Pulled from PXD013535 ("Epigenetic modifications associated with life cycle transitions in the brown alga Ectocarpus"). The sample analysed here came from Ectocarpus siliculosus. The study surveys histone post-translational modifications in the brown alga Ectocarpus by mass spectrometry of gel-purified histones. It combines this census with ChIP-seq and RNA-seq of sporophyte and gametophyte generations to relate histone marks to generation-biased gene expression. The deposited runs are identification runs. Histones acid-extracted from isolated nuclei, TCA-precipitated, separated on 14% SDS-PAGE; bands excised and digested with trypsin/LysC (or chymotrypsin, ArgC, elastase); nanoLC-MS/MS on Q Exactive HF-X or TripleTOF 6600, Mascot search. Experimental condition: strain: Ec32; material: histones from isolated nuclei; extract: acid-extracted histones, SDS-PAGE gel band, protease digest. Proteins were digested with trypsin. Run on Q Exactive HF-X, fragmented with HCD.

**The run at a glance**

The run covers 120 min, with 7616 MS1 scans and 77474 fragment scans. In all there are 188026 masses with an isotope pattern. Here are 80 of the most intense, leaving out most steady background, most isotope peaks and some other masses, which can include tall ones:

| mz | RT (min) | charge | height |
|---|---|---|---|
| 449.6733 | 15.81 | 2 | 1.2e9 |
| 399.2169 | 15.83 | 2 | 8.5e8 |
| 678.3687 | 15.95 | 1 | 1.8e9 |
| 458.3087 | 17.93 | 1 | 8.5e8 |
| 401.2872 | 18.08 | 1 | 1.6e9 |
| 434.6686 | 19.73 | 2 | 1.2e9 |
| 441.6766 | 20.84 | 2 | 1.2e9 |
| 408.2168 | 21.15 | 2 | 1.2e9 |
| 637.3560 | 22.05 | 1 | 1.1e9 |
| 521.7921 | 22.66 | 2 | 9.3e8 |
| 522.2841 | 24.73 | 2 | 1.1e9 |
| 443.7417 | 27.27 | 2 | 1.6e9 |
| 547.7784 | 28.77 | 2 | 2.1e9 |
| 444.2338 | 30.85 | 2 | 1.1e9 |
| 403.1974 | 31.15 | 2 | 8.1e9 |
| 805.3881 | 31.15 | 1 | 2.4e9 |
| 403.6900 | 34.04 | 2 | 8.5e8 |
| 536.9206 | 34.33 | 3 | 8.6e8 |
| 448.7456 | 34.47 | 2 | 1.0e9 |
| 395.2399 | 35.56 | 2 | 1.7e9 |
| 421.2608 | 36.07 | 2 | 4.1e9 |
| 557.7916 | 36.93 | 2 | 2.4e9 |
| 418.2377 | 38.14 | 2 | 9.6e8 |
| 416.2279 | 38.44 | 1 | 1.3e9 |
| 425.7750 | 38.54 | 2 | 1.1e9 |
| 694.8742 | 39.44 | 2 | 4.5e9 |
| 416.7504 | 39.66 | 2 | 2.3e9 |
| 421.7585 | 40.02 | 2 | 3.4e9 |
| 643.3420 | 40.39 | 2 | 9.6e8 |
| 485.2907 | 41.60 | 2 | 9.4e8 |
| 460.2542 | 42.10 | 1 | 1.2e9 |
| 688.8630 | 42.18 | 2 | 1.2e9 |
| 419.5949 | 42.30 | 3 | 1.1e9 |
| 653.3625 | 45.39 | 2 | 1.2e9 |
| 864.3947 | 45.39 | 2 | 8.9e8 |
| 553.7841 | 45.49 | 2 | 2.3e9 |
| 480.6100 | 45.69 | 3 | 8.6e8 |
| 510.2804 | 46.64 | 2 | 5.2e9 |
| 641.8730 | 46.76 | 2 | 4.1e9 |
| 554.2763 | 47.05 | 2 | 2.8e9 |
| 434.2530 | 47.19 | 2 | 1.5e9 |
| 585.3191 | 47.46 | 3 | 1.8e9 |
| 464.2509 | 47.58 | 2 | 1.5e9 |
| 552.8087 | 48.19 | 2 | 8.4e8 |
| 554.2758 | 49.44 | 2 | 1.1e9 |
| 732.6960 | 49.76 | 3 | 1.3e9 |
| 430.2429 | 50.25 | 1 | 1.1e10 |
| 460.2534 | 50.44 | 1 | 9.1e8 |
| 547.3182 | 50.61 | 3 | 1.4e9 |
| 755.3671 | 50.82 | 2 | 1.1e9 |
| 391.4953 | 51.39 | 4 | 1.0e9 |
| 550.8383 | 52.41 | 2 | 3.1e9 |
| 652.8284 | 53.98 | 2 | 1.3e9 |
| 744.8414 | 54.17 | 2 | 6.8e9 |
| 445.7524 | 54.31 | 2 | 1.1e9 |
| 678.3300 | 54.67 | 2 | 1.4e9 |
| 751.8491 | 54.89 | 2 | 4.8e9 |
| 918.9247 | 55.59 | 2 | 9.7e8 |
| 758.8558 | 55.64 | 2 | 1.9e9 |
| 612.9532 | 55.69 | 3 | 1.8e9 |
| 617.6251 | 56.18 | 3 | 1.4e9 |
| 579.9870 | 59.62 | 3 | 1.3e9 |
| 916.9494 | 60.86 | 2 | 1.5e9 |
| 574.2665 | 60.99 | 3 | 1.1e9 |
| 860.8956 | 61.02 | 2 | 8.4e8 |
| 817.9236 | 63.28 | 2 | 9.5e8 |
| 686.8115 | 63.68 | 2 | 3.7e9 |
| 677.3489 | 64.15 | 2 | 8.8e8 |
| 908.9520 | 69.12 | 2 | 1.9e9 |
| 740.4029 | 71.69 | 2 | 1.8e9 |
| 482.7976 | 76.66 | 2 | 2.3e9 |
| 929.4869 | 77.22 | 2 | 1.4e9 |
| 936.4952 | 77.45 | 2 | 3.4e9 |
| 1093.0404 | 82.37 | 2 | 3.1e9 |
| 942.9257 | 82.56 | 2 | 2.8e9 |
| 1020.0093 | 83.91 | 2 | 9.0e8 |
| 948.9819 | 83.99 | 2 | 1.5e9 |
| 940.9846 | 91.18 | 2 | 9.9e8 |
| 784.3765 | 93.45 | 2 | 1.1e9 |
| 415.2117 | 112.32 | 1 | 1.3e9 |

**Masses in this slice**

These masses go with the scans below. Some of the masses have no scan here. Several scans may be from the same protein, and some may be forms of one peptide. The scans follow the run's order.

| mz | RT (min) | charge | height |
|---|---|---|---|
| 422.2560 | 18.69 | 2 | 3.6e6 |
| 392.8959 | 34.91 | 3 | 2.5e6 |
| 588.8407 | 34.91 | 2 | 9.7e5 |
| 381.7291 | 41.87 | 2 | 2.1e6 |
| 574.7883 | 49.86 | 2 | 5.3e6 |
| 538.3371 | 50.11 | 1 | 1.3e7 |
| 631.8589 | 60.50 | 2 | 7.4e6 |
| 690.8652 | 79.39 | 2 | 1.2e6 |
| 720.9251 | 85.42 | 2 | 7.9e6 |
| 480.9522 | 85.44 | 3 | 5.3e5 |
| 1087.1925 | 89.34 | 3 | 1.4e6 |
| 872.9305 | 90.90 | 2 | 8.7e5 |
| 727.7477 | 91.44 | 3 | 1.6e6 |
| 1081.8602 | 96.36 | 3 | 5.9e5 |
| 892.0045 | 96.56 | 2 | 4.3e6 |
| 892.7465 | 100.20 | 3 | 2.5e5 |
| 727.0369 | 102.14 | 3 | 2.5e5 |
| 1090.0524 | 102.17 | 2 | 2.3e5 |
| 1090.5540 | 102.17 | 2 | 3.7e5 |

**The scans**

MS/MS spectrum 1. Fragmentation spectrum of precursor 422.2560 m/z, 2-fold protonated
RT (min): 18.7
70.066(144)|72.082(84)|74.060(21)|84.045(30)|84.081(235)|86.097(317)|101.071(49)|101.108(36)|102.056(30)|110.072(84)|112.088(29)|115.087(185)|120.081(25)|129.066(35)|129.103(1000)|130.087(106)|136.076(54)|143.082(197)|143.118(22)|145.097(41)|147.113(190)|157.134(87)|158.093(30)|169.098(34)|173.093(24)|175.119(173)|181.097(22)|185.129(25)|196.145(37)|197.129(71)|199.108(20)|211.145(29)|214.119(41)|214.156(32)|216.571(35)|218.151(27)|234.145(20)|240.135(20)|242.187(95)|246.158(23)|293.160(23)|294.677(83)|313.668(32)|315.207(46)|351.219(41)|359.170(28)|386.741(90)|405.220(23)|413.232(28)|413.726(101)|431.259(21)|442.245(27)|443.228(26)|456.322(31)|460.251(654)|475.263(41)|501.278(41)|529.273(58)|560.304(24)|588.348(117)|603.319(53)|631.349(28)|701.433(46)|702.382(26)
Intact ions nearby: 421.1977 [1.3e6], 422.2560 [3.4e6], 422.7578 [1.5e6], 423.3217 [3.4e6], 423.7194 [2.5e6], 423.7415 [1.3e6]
Hits:
1) AALKPSTR | near certain, 98%
Ions assigned: 70.066 -> imm P | 74.060 -> imm T | 84.081 -> imm K-NH3 | 86.097 -> imm L/I | 101.108 -> imm K | 112.088 -> imm R-NH3 | 115.087 -> a2 | 143.082 -> b2 | 158.093 -> y1-NH3 | 175.119 -> y1 | 294.677 -> y5++ | 351.219 -> y6++ | 386.741 -> y7++ | 442.245 -> y4-H2O | 443.228 -> y4-NH3 | 460.251 -> y4 | 588.348 -> y5 | 701.433 -> y6

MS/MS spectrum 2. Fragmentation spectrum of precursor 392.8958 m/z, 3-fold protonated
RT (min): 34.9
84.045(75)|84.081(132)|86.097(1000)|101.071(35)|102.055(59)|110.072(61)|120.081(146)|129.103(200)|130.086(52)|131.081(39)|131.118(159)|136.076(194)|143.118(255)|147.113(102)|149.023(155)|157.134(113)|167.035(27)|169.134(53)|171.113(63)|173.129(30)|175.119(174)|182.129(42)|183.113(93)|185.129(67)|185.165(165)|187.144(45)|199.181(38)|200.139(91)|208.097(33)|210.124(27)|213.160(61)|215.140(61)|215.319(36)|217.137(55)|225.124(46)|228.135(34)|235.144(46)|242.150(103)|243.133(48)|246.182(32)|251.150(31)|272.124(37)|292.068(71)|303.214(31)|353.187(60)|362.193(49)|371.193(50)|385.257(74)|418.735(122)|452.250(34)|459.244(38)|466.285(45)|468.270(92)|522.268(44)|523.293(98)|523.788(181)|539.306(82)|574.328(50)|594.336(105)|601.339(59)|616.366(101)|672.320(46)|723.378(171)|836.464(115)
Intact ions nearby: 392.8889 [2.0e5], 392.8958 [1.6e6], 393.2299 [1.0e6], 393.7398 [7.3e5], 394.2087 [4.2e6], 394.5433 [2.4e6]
Hits:
1) LQVLEQYRK | near certain, 99%
Ions assigned: 84.045 -> imm E-H2O | 84.081 -> imm K-NH3 | 86.097 -> imm L/I | 101.071 -> imm Q | 102.055 -> imm E | 129.103 -> y1-H2O | 130.086 -> y1-NH3 | 136.076 -> imm Y | 147.113 -> y1 | 185.165 -> int. VL-CO | 200.139 -> int. QV-CO | 213.160 -> int. VL | 215.140 -> int. LE-CO | 225.124 -> b2-NH3 | 228.135 -> int. QV | 242.150 -> b2 | 243.133 -> int. LE | 303.214 -> y2 | 353.187 -> y5-H2O++ | 362.193 -> y5++ | 371.193 -> int. LEQ | 418.735 -> y6++ | 468.270 -> y7++ | 523.293 -> y8-H2O++ | 523.788 -> y8-NH3++ | 594.336 -> y4 | 723.378 -> y5 | 836.464 -> y6

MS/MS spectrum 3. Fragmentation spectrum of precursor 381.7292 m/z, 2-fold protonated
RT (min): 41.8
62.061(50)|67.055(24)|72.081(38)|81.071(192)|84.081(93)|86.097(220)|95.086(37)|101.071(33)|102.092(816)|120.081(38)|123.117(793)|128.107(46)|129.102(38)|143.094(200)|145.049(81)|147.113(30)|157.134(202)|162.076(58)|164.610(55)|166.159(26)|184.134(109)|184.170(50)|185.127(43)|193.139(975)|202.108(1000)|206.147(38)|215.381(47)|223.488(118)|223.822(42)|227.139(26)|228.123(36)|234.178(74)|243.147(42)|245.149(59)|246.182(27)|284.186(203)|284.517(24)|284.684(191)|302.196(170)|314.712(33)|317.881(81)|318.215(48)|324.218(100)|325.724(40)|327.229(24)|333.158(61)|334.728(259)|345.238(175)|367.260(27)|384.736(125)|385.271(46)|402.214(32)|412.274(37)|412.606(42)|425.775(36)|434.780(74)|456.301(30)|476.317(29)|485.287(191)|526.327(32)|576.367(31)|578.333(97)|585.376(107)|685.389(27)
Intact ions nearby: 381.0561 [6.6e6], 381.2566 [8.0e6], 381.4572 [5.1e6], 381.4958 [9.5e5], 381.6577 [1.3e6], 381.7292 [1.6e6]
Hits:
1) ALGFQVK | likely, 80%
Ions assigned: 72.081 -> imm V | 84.081 -> imm K-NH3 | 86.097 -> imm L/I | 101.071 -> imm Q | 120.081 -> imm F | 129.102 -> y1-H2O | 147.113 -> y1 | 157.134 -> a2 | 185.127 -> b2 | 246.182 -> y2 | 578.333 -> y5

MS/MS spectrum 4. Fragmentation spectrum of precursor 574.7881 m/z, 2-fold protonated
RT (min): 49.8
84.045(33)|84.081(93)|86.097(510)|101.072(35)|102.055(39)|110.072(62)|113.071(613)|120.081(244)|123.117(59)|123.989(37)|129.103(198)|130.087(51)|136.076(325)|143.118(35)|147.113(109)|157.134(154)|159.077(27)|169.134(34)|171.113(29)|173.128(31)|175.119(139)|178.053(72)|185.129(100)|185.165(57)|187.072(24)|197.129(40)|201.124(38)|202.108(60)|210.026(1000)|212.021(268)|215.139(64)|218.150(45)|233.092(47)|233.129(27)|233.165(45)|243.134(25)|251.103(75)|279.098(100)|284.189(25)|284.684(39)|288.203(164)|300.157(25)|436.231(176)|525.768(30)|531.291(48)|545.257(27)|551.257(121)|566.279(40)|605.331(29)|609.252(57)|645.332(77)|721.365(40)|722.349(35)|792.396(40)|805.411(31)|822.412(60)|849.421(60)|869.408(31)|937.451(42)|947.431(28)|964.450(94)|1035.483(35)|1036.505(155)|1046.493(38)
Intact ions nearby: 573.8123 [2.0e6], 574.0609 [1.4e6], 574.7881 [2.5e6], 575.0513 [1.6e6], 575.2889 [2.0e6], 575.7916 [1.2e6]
Hits:
1) LADGFNGADLR | near certain, 99%
Ions assigned: 86.097 -> imm L/I | 120.081 -> imm F | 157.134 -> a2 | 175.119 -> y1 | 185.129 -> b2 | 288.203 -> y2 | 300.157 -> b3 | 531.291 -> y5 | 566.279 -> precursor-NH3++ | 645.332 -> y6 | 792.396 -> y7 | 849.421 -> y8 | 947.431 -> y9-NH3 | 964.450 -> y9 | 1035.483 -> y10

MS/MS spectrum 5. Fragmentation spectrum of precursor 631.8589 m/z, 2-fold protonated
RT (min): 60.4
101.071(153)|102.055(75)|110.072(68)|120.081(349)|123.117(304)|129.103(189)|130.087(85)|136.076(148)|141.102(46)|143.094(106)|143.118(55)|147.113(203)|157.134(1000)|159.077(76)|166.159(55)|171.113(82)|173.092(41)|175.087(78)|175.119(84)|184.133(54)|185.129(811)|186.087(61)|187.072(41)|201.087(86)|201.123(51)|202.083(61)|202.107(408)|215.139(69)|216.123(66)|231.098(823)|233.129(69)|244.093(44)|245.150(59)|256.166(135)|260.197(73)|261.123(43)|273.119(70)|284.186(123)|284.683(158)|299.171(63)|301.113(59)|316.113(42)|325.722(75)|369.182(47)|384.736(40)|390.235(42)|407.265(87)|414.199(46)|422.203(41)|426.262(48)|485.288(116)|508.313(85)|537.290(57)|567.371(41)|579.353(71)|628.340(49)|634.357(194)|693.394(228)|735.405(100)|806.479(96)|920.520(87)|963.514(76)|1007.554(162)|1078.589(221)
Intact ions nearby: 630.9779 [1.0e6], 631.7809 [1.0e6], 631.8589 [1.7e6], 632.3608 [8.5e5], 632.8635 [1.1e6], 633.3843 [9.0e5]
Hits:
1) ALASNINATFLK | near certain, 99%
Ions assigned: 120.081 -> imm F | 129.103 -> y1-H2O | 130.087 -> y1-NH3 | 147.113 -> y1 | 157.134 -> a2 | 159.077 -> int. AS | 173.092 -> int. AT | 185.129 -> b2 | 186.087 -> int. NA | 202.083 -> int. SN | 256.166 -> b3 | 260.197 -> y2 | 273.119 -> int. ASN | 299.171 -> int. INA | 390.235 -> y3-NH3 | 407.265 -> y3 | 508.313 -> y4 | 579.353 -> y5 | 693.394 -> y6 | 806.479 -> y7 | 920.520 -> y8 | 1007.554 -> y9 | 1078.589 -> y10

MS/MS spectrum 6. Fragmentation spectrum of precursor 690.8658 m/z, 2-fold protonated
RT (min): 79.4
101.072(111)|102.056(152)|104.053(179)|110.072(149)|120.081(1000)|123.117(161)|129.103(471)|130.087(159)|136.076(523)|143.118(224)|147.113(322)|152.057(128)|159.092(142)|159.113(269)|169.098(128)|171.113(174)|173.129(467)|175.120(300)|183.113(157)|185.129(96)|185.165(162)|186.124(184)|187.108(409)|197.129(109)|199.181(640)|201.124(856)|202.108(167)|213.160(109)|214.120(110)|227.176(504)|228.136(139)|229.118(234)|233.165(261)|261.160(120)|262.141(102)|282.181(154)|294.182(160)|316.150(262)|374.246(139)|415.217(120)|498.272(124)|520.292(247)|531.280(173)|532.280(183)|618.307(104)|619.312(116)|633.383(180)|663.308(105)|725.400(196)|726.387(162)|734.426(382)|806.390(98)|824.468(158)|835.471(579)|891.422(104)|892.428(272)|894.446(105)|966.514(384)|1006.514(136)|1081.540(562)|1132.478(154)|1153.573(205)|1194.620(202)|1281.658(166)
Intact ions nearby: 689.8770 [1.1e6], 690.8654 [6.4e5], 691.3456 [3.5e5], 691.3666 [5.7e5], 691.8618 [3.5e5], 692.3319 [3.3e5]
Hits:
1) VSLDMTTLTIMR | near certain, 99%
Ions assigned: 104.053 -> imm M | 159.113 -> a2 | 169.098 -> b2-H2O | 175.120 -> y1 | 187.108 -> b2 | 282.181 -> b3-H2O | 415.217 -> b4 | 520.292 -> y4 | 633.383 -> y5 | 734.426 -> y6 | 835.471 -> y7 | 966.514 -> y8 | 1081.540 -> y9 | 1194.620 -> y10 | 1281.658 -> y11
Likely also present: DLSNRDSEGSALVNLGFFK (3+), giving 147.113 -> y1 | 229.118 -> b2 | 294.182 -> y2 | 316.150 -> b3 | 498.272 -> y4 | 725.400 -> y6 | 824.468 -> y7

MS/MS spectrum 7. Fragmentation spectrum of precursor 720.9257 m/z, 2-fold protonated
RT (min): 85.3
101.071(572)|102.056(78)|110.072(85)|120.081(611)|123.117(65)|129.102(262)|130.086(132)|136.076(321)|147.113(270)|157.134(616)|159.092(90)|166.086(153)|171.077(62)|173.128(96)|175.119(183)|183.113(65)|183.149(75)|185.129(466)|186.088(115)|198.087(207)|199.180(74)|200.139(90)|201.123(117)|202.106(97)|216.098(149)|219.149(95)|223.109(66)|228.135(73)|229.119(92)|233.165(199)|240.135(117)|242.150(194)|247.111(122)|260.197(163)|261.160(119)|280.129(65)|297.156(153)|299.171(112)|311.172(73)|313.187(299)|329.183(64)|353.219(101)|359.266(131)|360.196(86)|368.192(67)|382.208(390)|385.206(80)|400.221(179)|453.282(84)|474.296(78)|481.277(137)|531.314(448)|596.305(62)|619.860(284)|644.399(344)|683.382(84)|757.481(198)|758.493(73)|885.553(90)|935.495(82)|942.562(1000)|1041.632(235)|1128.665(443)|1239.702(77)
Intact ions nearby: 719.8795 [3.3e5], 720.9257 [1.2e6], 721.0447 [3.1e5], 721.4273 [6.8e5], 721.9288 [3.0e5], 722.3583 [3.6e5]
Hits:
1) ALQSVGQIIGDVLK | near certain, 99%
Ions assigned: 101.071 -> imm Q | 129.102 -> y1-H2O | 130.086 -> y1-NH3 | 147.113 -> y1 | 157.134 -> a2 | 185.129 -> b2 | 186.088 -> int. GQ | 198.087 -> int. QS-H2O | 216.098 -> int. QS | 242.150 -> int. LQ | 260.197 -> y2 | 299.171 -> int. GQI | 311.172 -> int. LQS-H2O | 313.187 -> b3 | 329.183 -> int. LQS | 359.266 -> y3 | 382.208 -> b4-H2O | 385.206 -> int. IGDV | 400.221 -> b4 | 474.296 -> y4 | 481.277 -> b5-H2O | 531.314 -> y5 | 619.860 -> y12-H2O++ | 644.399 -> y6 | 757.481 -> y7 | 942.562 -> y9 | 1041.632 -> y10 | 1128.665 -> y11 | 1239.702 -> y12-NH3

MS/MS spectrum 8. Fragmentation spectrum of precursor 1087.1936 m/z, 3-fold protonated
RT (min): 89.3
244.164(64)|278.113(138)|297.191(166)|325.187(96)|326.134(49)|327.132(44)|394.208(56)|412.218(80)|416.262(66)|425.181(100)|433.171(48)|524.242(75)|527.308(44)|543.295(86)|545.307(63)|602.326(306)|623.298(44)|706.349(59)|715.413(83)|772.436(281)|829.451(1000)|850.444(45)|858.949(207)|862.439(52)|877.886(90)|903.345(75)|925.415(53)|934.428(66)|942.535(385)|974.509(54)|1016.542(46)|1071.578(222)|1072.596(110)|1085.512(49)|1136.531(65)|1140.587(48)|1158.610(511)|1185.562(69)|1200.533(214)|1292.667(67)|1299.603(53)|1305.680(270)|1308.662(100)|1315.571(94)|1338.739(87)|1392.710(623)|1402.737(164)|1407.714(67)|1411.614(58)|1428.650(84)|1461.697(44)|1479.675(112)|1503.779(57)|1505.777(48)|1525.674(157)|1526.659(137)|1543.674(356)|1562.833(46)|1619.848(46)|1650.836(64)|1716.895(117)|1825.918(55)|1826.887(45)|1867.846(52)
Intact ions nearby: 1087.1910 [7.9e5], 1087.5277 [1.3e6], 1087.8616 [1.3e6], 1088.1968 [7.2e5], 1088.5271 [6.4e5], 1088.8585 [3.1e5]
Hits:
1) EVDPTVFHM[Oxidation]LNEDPGGISFSEIGGLGEQIR | near certain, 99%
Ions assigned: 325.187 -> int. PGGI | 326.134 -> b3-H2O | 327.132 -> int. DPGG | 412.218 -> int. PGGIS | 416.262 -> y3 | 545.307 -> y4 | 602.326 -> y5 | 623.298 -> b6-H2O | 715.413 -> y6 | 772.436 -> y7 | 829.451 -> y8 | 850.444 -> y17-NH3++ | 858.949 -> y17++ | 877.886 -> b16++ | 934.428 -> b17++ | 942.535 -> y9 | 1071.578 -> y10 | 1158.610 -> y11 | 1185.562 -> b10 | 1299.603 -> b11 | 1305.680 -> y12 | 1392.710 -> y13 | 1411.614 -> b12-NH3 | 1428.650 -> b12 | 1479.675 -> b13-CH4SO | 1525.674 -> b13-H2O | 1526.659 -> b13-NH3 | 1543.674 -> b13 | 1619.848 -> y16 | 1716.895 -> y17 | 1867.846 -> b17

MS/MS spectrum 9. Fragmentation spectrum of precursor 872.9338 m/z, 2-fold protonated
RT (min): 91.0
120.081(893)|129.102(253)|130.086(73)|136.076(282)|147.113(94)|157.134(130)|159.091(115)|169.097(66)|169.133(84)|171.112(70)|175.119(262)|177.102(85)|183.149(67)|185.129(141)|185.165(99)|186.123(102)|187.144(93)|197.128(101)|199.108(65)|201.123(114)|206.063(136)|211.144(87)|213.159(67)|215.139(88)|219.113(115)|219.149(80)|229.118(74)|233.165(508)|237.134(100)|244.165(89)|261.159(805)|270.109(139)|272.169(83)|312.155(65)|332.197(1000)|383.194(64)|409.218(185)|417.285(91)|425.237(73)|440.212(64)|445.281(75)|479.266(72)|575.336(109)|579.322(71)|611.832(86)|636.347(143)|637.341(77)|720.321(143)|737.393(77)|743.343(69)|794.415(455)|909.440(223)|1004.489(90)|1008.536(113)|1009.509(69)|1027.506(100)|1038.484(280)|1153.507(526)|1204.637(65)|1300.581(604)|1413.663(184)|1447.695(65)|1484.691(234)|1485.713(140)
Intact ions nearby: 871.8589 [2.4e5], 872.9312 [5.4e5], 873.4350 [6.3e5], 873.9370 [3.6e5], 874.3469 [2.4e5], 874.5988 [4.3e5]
Hits:
1) IFALFDEDGTGGISFR | near certain, 99%
Ions assigned: 120.081 -> imm F | 157.134 -> int. AL-CO | 171.112 -> int. GI | 175.119 -> y1 | 185.129 -> int. AL | 201.123 -> int. IS | 219.113 -> int. FA | 233.165 -> a2 | 261.159 -> b2 | 332.197 -> b3 | 409.218 -> y3 | 417.285 -> a4 | 445.281 -> b4 | 479.266 -> int. FALF | 579.322 -> y5 | 636.347 -> y6 | 737.393 -> y7 | 794.415 -> y8 | 909.440 -> y9 | 1038.484 -> y10 | 1153.507 -> y11 | 1300.581 -> y12 | 1413.663 -> y13 | 1484.691 -> y14

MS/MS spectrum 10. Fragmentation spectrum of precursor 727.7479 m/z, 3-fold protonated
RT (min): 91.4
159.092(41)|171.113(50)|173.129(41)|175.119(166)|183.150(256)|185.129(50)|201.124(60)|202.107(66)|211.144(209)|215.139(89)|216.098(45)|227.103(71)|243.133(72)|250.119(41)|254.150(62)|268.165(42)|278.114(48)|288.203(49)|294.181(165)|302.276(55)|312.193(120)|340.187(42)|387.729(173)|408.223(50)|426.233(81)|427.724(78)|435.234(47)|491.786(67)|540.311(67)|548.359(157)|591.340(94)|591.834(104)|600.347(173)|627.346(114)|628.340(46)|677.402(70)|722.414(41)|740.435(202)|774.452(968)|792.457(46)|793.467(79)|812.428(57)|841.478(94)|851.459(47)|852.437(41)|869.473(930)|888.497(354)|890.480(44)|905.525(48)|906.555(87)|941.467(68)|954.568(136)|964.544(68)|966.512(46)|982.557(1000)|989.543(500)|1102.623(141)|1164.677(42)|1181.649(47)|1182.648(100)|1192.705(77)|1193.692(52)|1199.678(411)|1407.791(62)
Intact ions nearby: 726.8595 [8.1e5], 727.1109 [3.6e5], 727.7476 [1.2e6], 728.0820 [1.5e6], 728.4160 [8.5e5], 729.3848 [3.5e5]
Hits:
1) ELREVIELPLTNPELFIR | near certain, 99%
Ions assigned: 175.119 -> y1 | 183.150 -> int. LP-CO | 211.144 -> int. LP | 215.139 -> a2 | 216.098 -> int. TN | 227.103 -> int. PE | 243.133 -> b2 | 288.203 -> y2 | 294.181 -> int. PLT-H2O | 312.193 -> int. PLT | 340.187 -> int. ELP | 387.729 -> y6++ | 426.233 -> b7-H2O++ | 435.234 -> b7++ | 491.786 -> b8++ | 540.311 -> b9++ | 548.359 -> y4 | 591.340 -> y10-H2O++ | 591.834 -> y10-NH3++ | 600.347 -> y10++ | 627.346 -> b5 | 677.402 -> y5 | 722.414 -> b6-H2O | 740.435 -> b6 | 774.452 -> y6 | 841.478 -> a7 | 851.459 -> b7-H2O | 852.437 -> b7-NH3 | 869.473 -> b7 | 888.497 -> y7 | 954.568 -> a8 | 964.544 -> b8-H2O | 982.557 -> b8 | 989.543 -> y8 | 1102.623 -> y9 | 1181.649 -> y10-H2O | 1182.648 -> y10-NH3 | 1192.705 -> b10 | 1199.678 -> y10 | 1407.791 -> b12

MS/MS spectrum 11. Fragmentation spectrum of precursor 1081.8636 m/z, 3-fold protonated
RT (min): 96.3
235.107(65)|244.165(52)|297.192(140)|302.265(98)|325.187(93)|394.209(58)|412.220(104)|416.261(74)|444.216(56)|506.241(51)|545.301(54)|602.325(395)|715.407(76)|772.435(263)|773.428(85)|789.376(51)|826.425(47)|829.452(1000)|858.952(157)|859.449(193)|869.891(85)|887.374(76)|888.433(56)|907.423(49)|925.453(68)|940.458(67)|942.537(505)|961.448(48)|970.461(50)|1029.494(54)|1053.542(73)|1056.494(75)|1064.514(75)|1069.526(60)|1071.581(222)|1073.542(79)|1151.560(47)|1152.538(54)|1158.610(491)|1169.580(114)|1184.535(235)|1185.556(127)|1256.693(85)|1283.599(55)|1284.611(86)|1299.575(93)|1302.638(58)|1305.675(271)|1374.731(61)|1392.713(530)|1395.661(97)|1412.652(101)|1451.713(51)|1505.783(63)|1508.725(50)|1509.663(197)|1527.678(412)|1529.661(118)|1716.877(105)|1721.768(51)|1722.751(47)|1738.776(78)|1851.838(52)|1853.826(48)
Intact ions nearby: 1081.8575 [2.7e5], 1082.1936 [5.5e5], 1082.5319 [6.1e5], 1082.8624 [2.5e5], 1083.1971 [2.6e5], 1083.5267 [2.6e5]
Against scan 8, this peptide measures about 15.99 Da lighter. Shared peaks include that scan's y8, y9, y10, y11, y12, y13, y17 and y17++. Moved by the same mass, divided by the ion's charge: scan 8's b10 to 1169.580, b11 to 1283.599, b12 to 1412.652, b13 to 1527.678, b16++ to 869.891.
Hits:
1) EVDPTVFHMLNEDPGGISFSEIGGLGEQIR | near certain, 99%
Ions assigned: 235.107 -> int. SF | 325.187 -> int. PGGI | 412.220 -> int. PGGIS | 416.261 -> y3 | 545.301 -> y4 | 602.325 -> y5 | 715.407 -> y6 | 772.435 -> y7 | 829.452 -> y8 | 858.952 -> y17++ | 859.449 -> y17++ 13C | 869.891 -> b16++ | 907.423 -> b8-H2O | 925.453 -> b8 | 942.537 -> y9 | 961.448 -> b18-NH3++ | 1029.494 -> y20-NH3++ | 1056.494 -> b9 | 1071.581 -> y10 | 1151.560 -> b10-H2O | 1158.610 -> y11 | 1169.580 -> b10 | 1283.599 -> b11 | 1284.611 -> b11 13C | 1305.675 -> y12 | 1392.713 -> y13 | 1412.652 -> b12 | 1505.783 -> y14 | 1509.663 -> b13-H2O | 1527.678 -> b13 | 1716.877 -> y17 | 1721.768 -> b16-NH3 | 1738.776 -> b16 | 1851.838 -> b17

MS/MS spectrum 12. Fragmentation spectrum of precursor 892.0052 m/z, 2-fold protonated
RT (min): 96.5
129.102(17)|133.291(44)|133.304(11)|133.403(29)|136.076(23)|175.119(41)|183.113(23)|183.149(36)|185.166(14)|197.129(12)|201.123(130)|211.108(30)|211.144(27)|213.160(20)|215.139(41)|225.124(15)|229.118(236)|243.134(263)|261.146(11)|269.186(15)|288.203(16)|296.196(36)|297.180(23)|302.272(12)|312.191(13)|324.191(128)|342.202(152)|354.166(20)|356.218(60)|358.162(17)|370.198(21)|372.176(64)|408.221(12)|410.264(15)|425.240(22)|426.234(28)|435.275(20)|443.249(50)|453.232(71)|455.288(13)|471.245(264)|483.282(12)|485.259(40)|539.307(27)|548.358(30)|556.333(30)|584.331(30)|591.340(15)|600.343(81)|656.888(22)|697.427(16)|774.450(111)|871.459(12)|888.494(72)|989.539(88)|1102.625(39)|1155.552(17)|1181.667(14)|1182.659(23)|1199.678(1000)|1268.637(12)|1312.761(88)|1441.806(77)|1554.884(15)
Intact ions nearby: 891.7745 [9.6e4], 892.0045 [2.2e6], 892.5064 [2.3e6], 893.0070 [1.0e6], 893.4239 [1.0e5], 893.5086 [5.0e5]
Compared with scan 10, this peptide measures about 398.23 Da lighter. The peaks in common include scan 10's y2, y4, y6, y7, y8, y9, y10 and y10++. Shifted by that mass: scan 10's b5 to 229.118 (b2 here), b6 to 342.202 (b3 here), b7 to 471.245 (b4 here), b8 to 584.331 (b5 here).
Hits:
1) EVIELPLTNPELFIR | near certain, 99%
Ions assigned: 175.119 -> y1 | 183.149 -> int. LP-CO | 185.166 -> int. VI-CO | 197.129 -> int. LT-H2O | 201.123 -> a2 | 211.108 -> b2-H2O | 211.144 -> int. LP | 213.160 -> int. VI | 215.139 -> int. LT | 225.124 -> int. IE-H2O | 229.118 -> b2 | 243.134 -> int. IE | 288.203 -> y2 | 312.191 -> int. PLT | 324.191 -> b3-H2O | 342.202 -> b3 | 356.218 -> int. IEL | 426.234 -> int. PLTN | 435.275 -> y3 | 443.249 -> a4 | 453.232 -> b4-H2O | 455.288 -> int. VIEL | 471.245 -> b4 | 548.358 -> y4 | 556.333 -> a5 | 584.331 -> b5 | 591.340 -> y10-H2O++ | 600.343 -> y10++ | 656.888 -> y11++ | 774.450 -> y6 | 871.459 -> y7-NH3 | 888.494 -> y7 | 989.539 -> y8 | 1102.625 -> y9 | 1181.667 -> y10-H2O | 1182.659 -> y10-NH3 | 1199.678 -> y10 | 1312.761 -> y11 | 1441.806 -> y12 | 1554.884 -> y13

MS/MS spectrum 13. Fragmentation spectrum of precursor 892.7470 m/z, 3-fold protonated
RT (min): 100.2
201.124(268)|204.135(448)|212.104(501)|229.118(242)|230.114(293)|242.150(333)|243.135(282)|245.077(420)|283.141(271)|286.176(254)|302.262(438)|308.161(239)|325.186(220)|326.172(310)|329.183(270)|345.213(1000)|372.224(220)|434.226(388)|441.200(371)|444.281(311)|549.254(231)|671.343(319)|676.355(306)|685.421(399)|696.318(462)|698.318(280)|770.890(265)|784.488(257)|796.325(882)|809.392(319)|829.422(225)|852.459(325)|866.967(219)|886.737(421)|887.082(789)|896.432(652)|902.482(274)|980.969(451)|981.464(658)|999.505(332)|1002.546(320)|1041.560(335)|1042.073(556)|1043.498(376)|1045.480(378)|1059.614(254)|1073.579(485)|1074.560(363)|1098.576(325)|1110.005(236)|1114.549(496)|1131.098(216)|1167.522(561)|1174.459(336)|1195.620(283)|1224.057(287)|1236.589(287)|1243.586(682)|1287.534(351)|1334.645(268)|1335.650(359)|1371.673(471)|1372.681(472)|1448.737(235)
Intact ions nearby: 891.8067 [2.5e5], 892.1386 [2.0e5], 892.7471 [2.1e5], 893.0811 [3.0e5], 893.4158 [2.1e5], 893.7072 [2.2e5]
Hits:
1) QTLDEESMEEIKEAFSLFDTEGK | near certain, 99%
Ions assigned: 201.124 -> int. SL | 204.135 -> y2 | 212.104 -> b2-H2O | 229.118 -> int. LD | 230.114 -> b2 | 243.135 -> int. EI | 245.077 -> int. DE | 325.186 -> b3-H2O | 326.172 -> b3-NH3 | 329.183 -> int. KEA | 434.226 -> y4 | 441.200 -> b4-NH3 | 549.254 -> y5 | 696.318 -> y6 | 809.392 -> y7 | 886.737 -> precursor-H2O+++ | 887.082 -> precursor-NH3+++ | 896.432 -> y8 | 980.969 -> y17++ | 981.464 -> y17++ 13C | 1043.498 -> y9 | 1045.480 -> y18++ | 1110.005 -> y19++ | 1114.549 -> y10 | 1167.522 -> y20++ | 1174.459 -> b10-H2O | 1224.057 -> y21++ | 1243.586 -> y11 | 1287.534 -> b11-H2O | 1371.673 -> y12 | 1372.681 -> y12 13C

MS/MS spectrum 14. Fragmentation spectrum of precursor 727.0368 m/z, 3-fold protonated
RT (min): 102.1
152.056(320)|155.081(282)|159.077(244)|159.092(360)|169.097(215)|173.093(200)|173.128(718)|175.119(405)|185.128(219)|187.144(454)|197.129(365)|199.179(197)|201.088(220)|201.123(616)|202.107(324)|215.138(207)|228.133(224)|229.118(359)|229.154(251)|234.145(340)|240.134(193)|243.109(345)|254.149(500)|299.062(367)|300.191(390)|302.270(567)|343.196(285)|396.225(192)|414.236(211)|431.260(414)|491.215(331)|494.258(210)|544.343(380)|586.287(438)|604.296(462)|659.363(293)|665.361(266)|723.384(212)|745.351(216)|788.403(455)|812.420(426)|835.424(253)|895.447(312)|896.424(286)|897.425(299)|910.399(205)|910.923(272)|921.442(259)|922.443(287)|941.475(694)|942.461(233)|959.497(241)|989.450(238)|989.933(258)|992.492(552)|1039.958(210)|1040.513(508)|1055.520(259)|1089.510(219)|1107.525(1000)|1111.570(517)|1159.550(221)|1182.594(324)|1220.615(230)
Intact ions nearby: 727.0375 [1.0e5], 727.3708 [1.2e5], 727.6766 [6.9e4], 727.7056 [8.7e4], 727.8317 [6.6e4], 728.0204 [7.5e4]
Hits:
1) TLM[Oxidation]ELLNQLDGFEDLGQVK | near certain, 99%
Ions assigned: 187.144 -> a2 | 197.129 -> b2-H2O | 215.138 -> b2 | 229.154 -> y2-NH3 | 414.236 -> y4-NH3 | 431.260 -> y4 | 491.215 -> b4 | 544.343 -> y5 | 586.287 -> b5-H2O | 604.296 -> b5 | 659.363 -> y6 | 788.403 -> y7 | 941.475 -> b8-H2O | 942.461 -> b8-NH3 | 959.497 -> b8 | 992.492 -> y9 | 1089.510 -> y10-H2O | 1107.525 -> y10 | 1220.615 -> y11

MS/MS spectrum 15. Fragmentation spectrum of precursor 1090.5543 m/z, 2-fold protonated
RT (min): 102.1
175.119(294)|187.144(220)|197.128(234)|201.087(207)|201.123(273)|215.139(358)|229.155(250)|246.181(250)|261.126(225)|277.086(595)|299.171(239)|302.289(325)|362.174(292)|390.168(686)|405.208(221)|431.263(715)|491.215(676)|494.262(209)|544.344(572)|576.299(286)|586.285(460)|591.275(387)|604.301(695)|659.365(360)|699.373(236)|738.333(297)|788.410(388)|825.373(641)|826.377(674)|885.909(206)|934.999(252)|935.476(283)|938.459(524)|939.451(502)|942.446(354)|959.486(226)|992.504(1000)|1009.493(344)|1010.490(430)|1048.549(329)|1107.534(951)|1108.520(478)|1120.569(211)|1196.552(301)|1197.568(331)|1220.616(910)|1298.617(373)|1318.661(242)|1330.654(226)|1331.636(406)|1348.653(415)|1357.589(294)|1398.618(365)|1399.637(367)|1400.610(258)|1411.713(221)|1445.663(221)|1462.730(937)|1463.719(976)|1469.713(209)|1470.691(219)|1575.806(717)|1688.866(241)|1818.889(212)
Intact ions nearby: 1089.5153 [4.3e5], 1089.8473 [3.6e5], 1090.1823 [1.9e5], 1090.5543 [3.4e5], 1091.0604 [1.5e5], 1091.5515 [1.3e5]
Hits:
1) TLM[Oxidation]ELLNQLDGFEDLGQVK picked at isotope +1 | near certain, 99%
Ions assigned: 187.144 -> a2 | 197.128 -> b2-H2O | 215.139 -> b2 | 229.155 -> y2-NH3 | 246.181 -> y2 | 261.126 -> int. LM[Oxidation] | 277.086 -> int. M[Oxidation]E | 299.171 -> int. LGQ | 362.174 -> b3 | 390.168 -> int. LM[Oxidation]E | 431.263 -> y4 | 491.215 -> b4 | 544.344 -> y5 | 586.285 -> b5-H2O | 604.301 -> b5 | 659.365 -> y6 | 699.373 -> b6-H2O | 788.410 -> y7 | 935.476 -> y8 | 942.446 -> b8-NH3 | 959.486 -> b8 | 992.504 -> y9 | 1107.534 -> y10 | 1220.616 -> y11 | 1330.654 -> y12-H2O | 1331.636 -> y12-NH3 | 1348.653 -> y12 | 1462.730 -> y13 | 1575.806 -> y14 | 1688.866 -> y15

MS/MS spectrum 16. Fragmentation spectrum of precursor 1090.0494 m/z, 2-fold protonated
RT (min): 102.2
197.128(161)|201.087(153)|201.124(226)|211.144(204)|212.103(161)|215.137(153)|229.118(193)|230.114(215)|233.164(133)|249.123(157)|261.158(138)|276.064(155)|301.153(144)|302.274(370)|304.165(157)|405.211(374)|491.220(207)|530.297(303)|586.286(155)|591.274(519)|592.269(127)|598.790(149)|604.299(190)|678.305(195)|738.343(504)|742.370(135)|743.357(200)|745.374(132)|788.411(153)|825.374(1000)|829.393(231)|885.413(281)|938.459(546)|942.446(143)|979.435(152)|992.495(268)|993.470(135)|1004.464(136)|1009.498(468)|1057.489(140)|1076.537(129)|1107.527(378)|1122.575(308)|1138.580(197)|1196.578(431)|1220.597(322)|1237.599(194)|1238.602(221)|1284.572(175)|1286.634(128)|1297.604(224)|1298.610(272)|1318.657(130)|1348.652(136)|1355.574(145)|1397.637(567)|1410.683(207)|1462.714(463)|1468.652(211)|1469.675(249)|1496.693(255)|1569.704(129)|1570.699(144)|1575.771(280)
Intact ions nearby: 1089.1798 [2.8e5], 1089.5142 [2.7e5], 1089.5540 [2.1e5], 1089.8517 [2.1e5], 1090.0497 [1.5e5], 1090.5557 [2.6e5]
The same neutral mass as scan 14, in a different charge state and at about the same time. The peaks in common include scan 14's b2, b4, b5, y7, y9, y10 and y11.
Hits:
1) TLM[Oxidation]ELLNQLDGFEDLGQVK | near certain, 99%
Ions assigned: 197.128 -> b2-H2O | 215.137 -> b2 | 491.220 -> b4 | 586.286 -> b5-H2O | 604.299 -> b5 | 788.411 -> y7 | 942.446 -> b8-NH3 | 992.495 -> y9 | 1107.527 -> y10 | 1220.597 -> y11 | 1348.652 -> y12 | 1462.714 -> y13 | 1575.771 -> y14
Likely also present: FTYDEPM[Oxidation]RVEALTQAVC[Carbamidomethyl]DLALSFGEGGGSK (3+), giving 249.123 -> b2 | 1122.575 -> y12 | 1237.599 -> y13 | 1496.693 -> y15 | 1569.704 -> b13

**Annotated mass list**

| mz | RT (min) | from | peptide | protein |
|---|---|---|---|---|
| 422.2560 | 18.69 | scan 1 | AALKPSTR | AAA+ ATPase domain-containing protein (D7G9F8) |
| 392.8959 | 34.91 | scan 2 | LQVLEQYRK | AAA+ ATPase domain-containing protein (D7G9F8) |
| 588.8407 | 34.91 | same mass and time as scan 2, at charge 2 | LQVLEQYRK | AAA+ ATPase domain-containing protein (D7G9F8) |
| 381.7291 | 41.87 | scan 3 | ALGFQVK (uncertain) | Putative: similar to centrin (D8LK03), if the peptide is right |
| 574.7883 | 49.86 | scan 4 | LADGFNGADLR | AAA+ ATPase domain-containing protein (D7G9F8) |
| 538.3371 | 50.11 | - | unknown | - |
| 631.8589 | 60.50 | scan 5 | ALASNINATFLK | AAA+ ATPase domain-containing protein (D7G9F8) |
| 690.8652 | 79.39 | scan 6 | VSLDMTTLTIMR | AAA+ ATPase domain-containing protein (D7G9F8) |
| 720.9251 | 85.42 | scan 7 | ALQSVGQIIGDVLK | AAA+ ATPase domain-containing protein (D7G9F8) |
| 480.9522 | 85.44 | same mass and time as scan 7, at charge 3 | ALQSVGQIIGDVLK | AAA+ ATPase domain-containing protein (D7G9F8) |
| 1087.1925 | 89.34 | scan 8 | EVDPTVFHM[Oxidation]LNEDPGGISFSEIGGLGEQIR | AAA+ ATPase domain-containing protein (D7G9F8) |
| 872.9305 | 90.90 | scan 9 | IFALFDEDGTGGISFR | Putative: similar to centrin (D8LK03) |
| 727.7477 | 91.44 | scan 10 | ELREVIELPLTNPELFIR | AAA+ ATPase domain-containing protein (D7G9F8) |
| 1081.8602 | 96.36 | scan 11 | EVDPTVFHMLNEDPGGISFSEIGGLGEQIR | AAA+ ATPase domain-containing protein (D7G9F8) |
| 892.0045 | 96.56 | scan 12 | EVIELPLTNPELFIR | AAA+ ATPase domain-containing protein (D7G9F8) |
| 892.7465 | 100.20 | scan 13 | QTLDEESMEEIKEAFSLFDTEGK | Putative: similar to centrin (D8LK03) |
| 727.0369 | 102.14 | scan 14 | TLM[Oxidation]ELLNQLDGFEDLGQVK | AAA+ ATPase domain-containing protein (D7G9F8) |
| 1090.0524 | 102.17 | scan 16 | TLM[Oxidation]ELLNQLDGFEDLGQVK | AAA+ ATPase domain-containing protein (D7G9F8) |
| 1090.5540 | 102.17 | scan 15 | TLM[Oxidation]ELLNQLDGFEDLGQVK picked at isotope +1 | AAA+ ATPase domain-containing protein (D7G9F8) |

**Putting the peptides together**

- Scans 1, 2, 4, 5, 6, 7, 8, 10, 11, 12, 14, 15 and 16: 10 peptides of AAA+ ATPase domain-containing protein (Esi_0098_0041, D7G9F8). These scans cover residues 11-19, 54-67, 95-114, 119-166, 191-202, 261-279 and 339-349 of its 394 residues.
- Scans 9 and 13: 2 peptides of Putative: similar to centrin (Esi_0028_0053, D8LK03). These scans cover residues 23-45 and 109-124 of its 182 residues. Scan 3 may belong here too.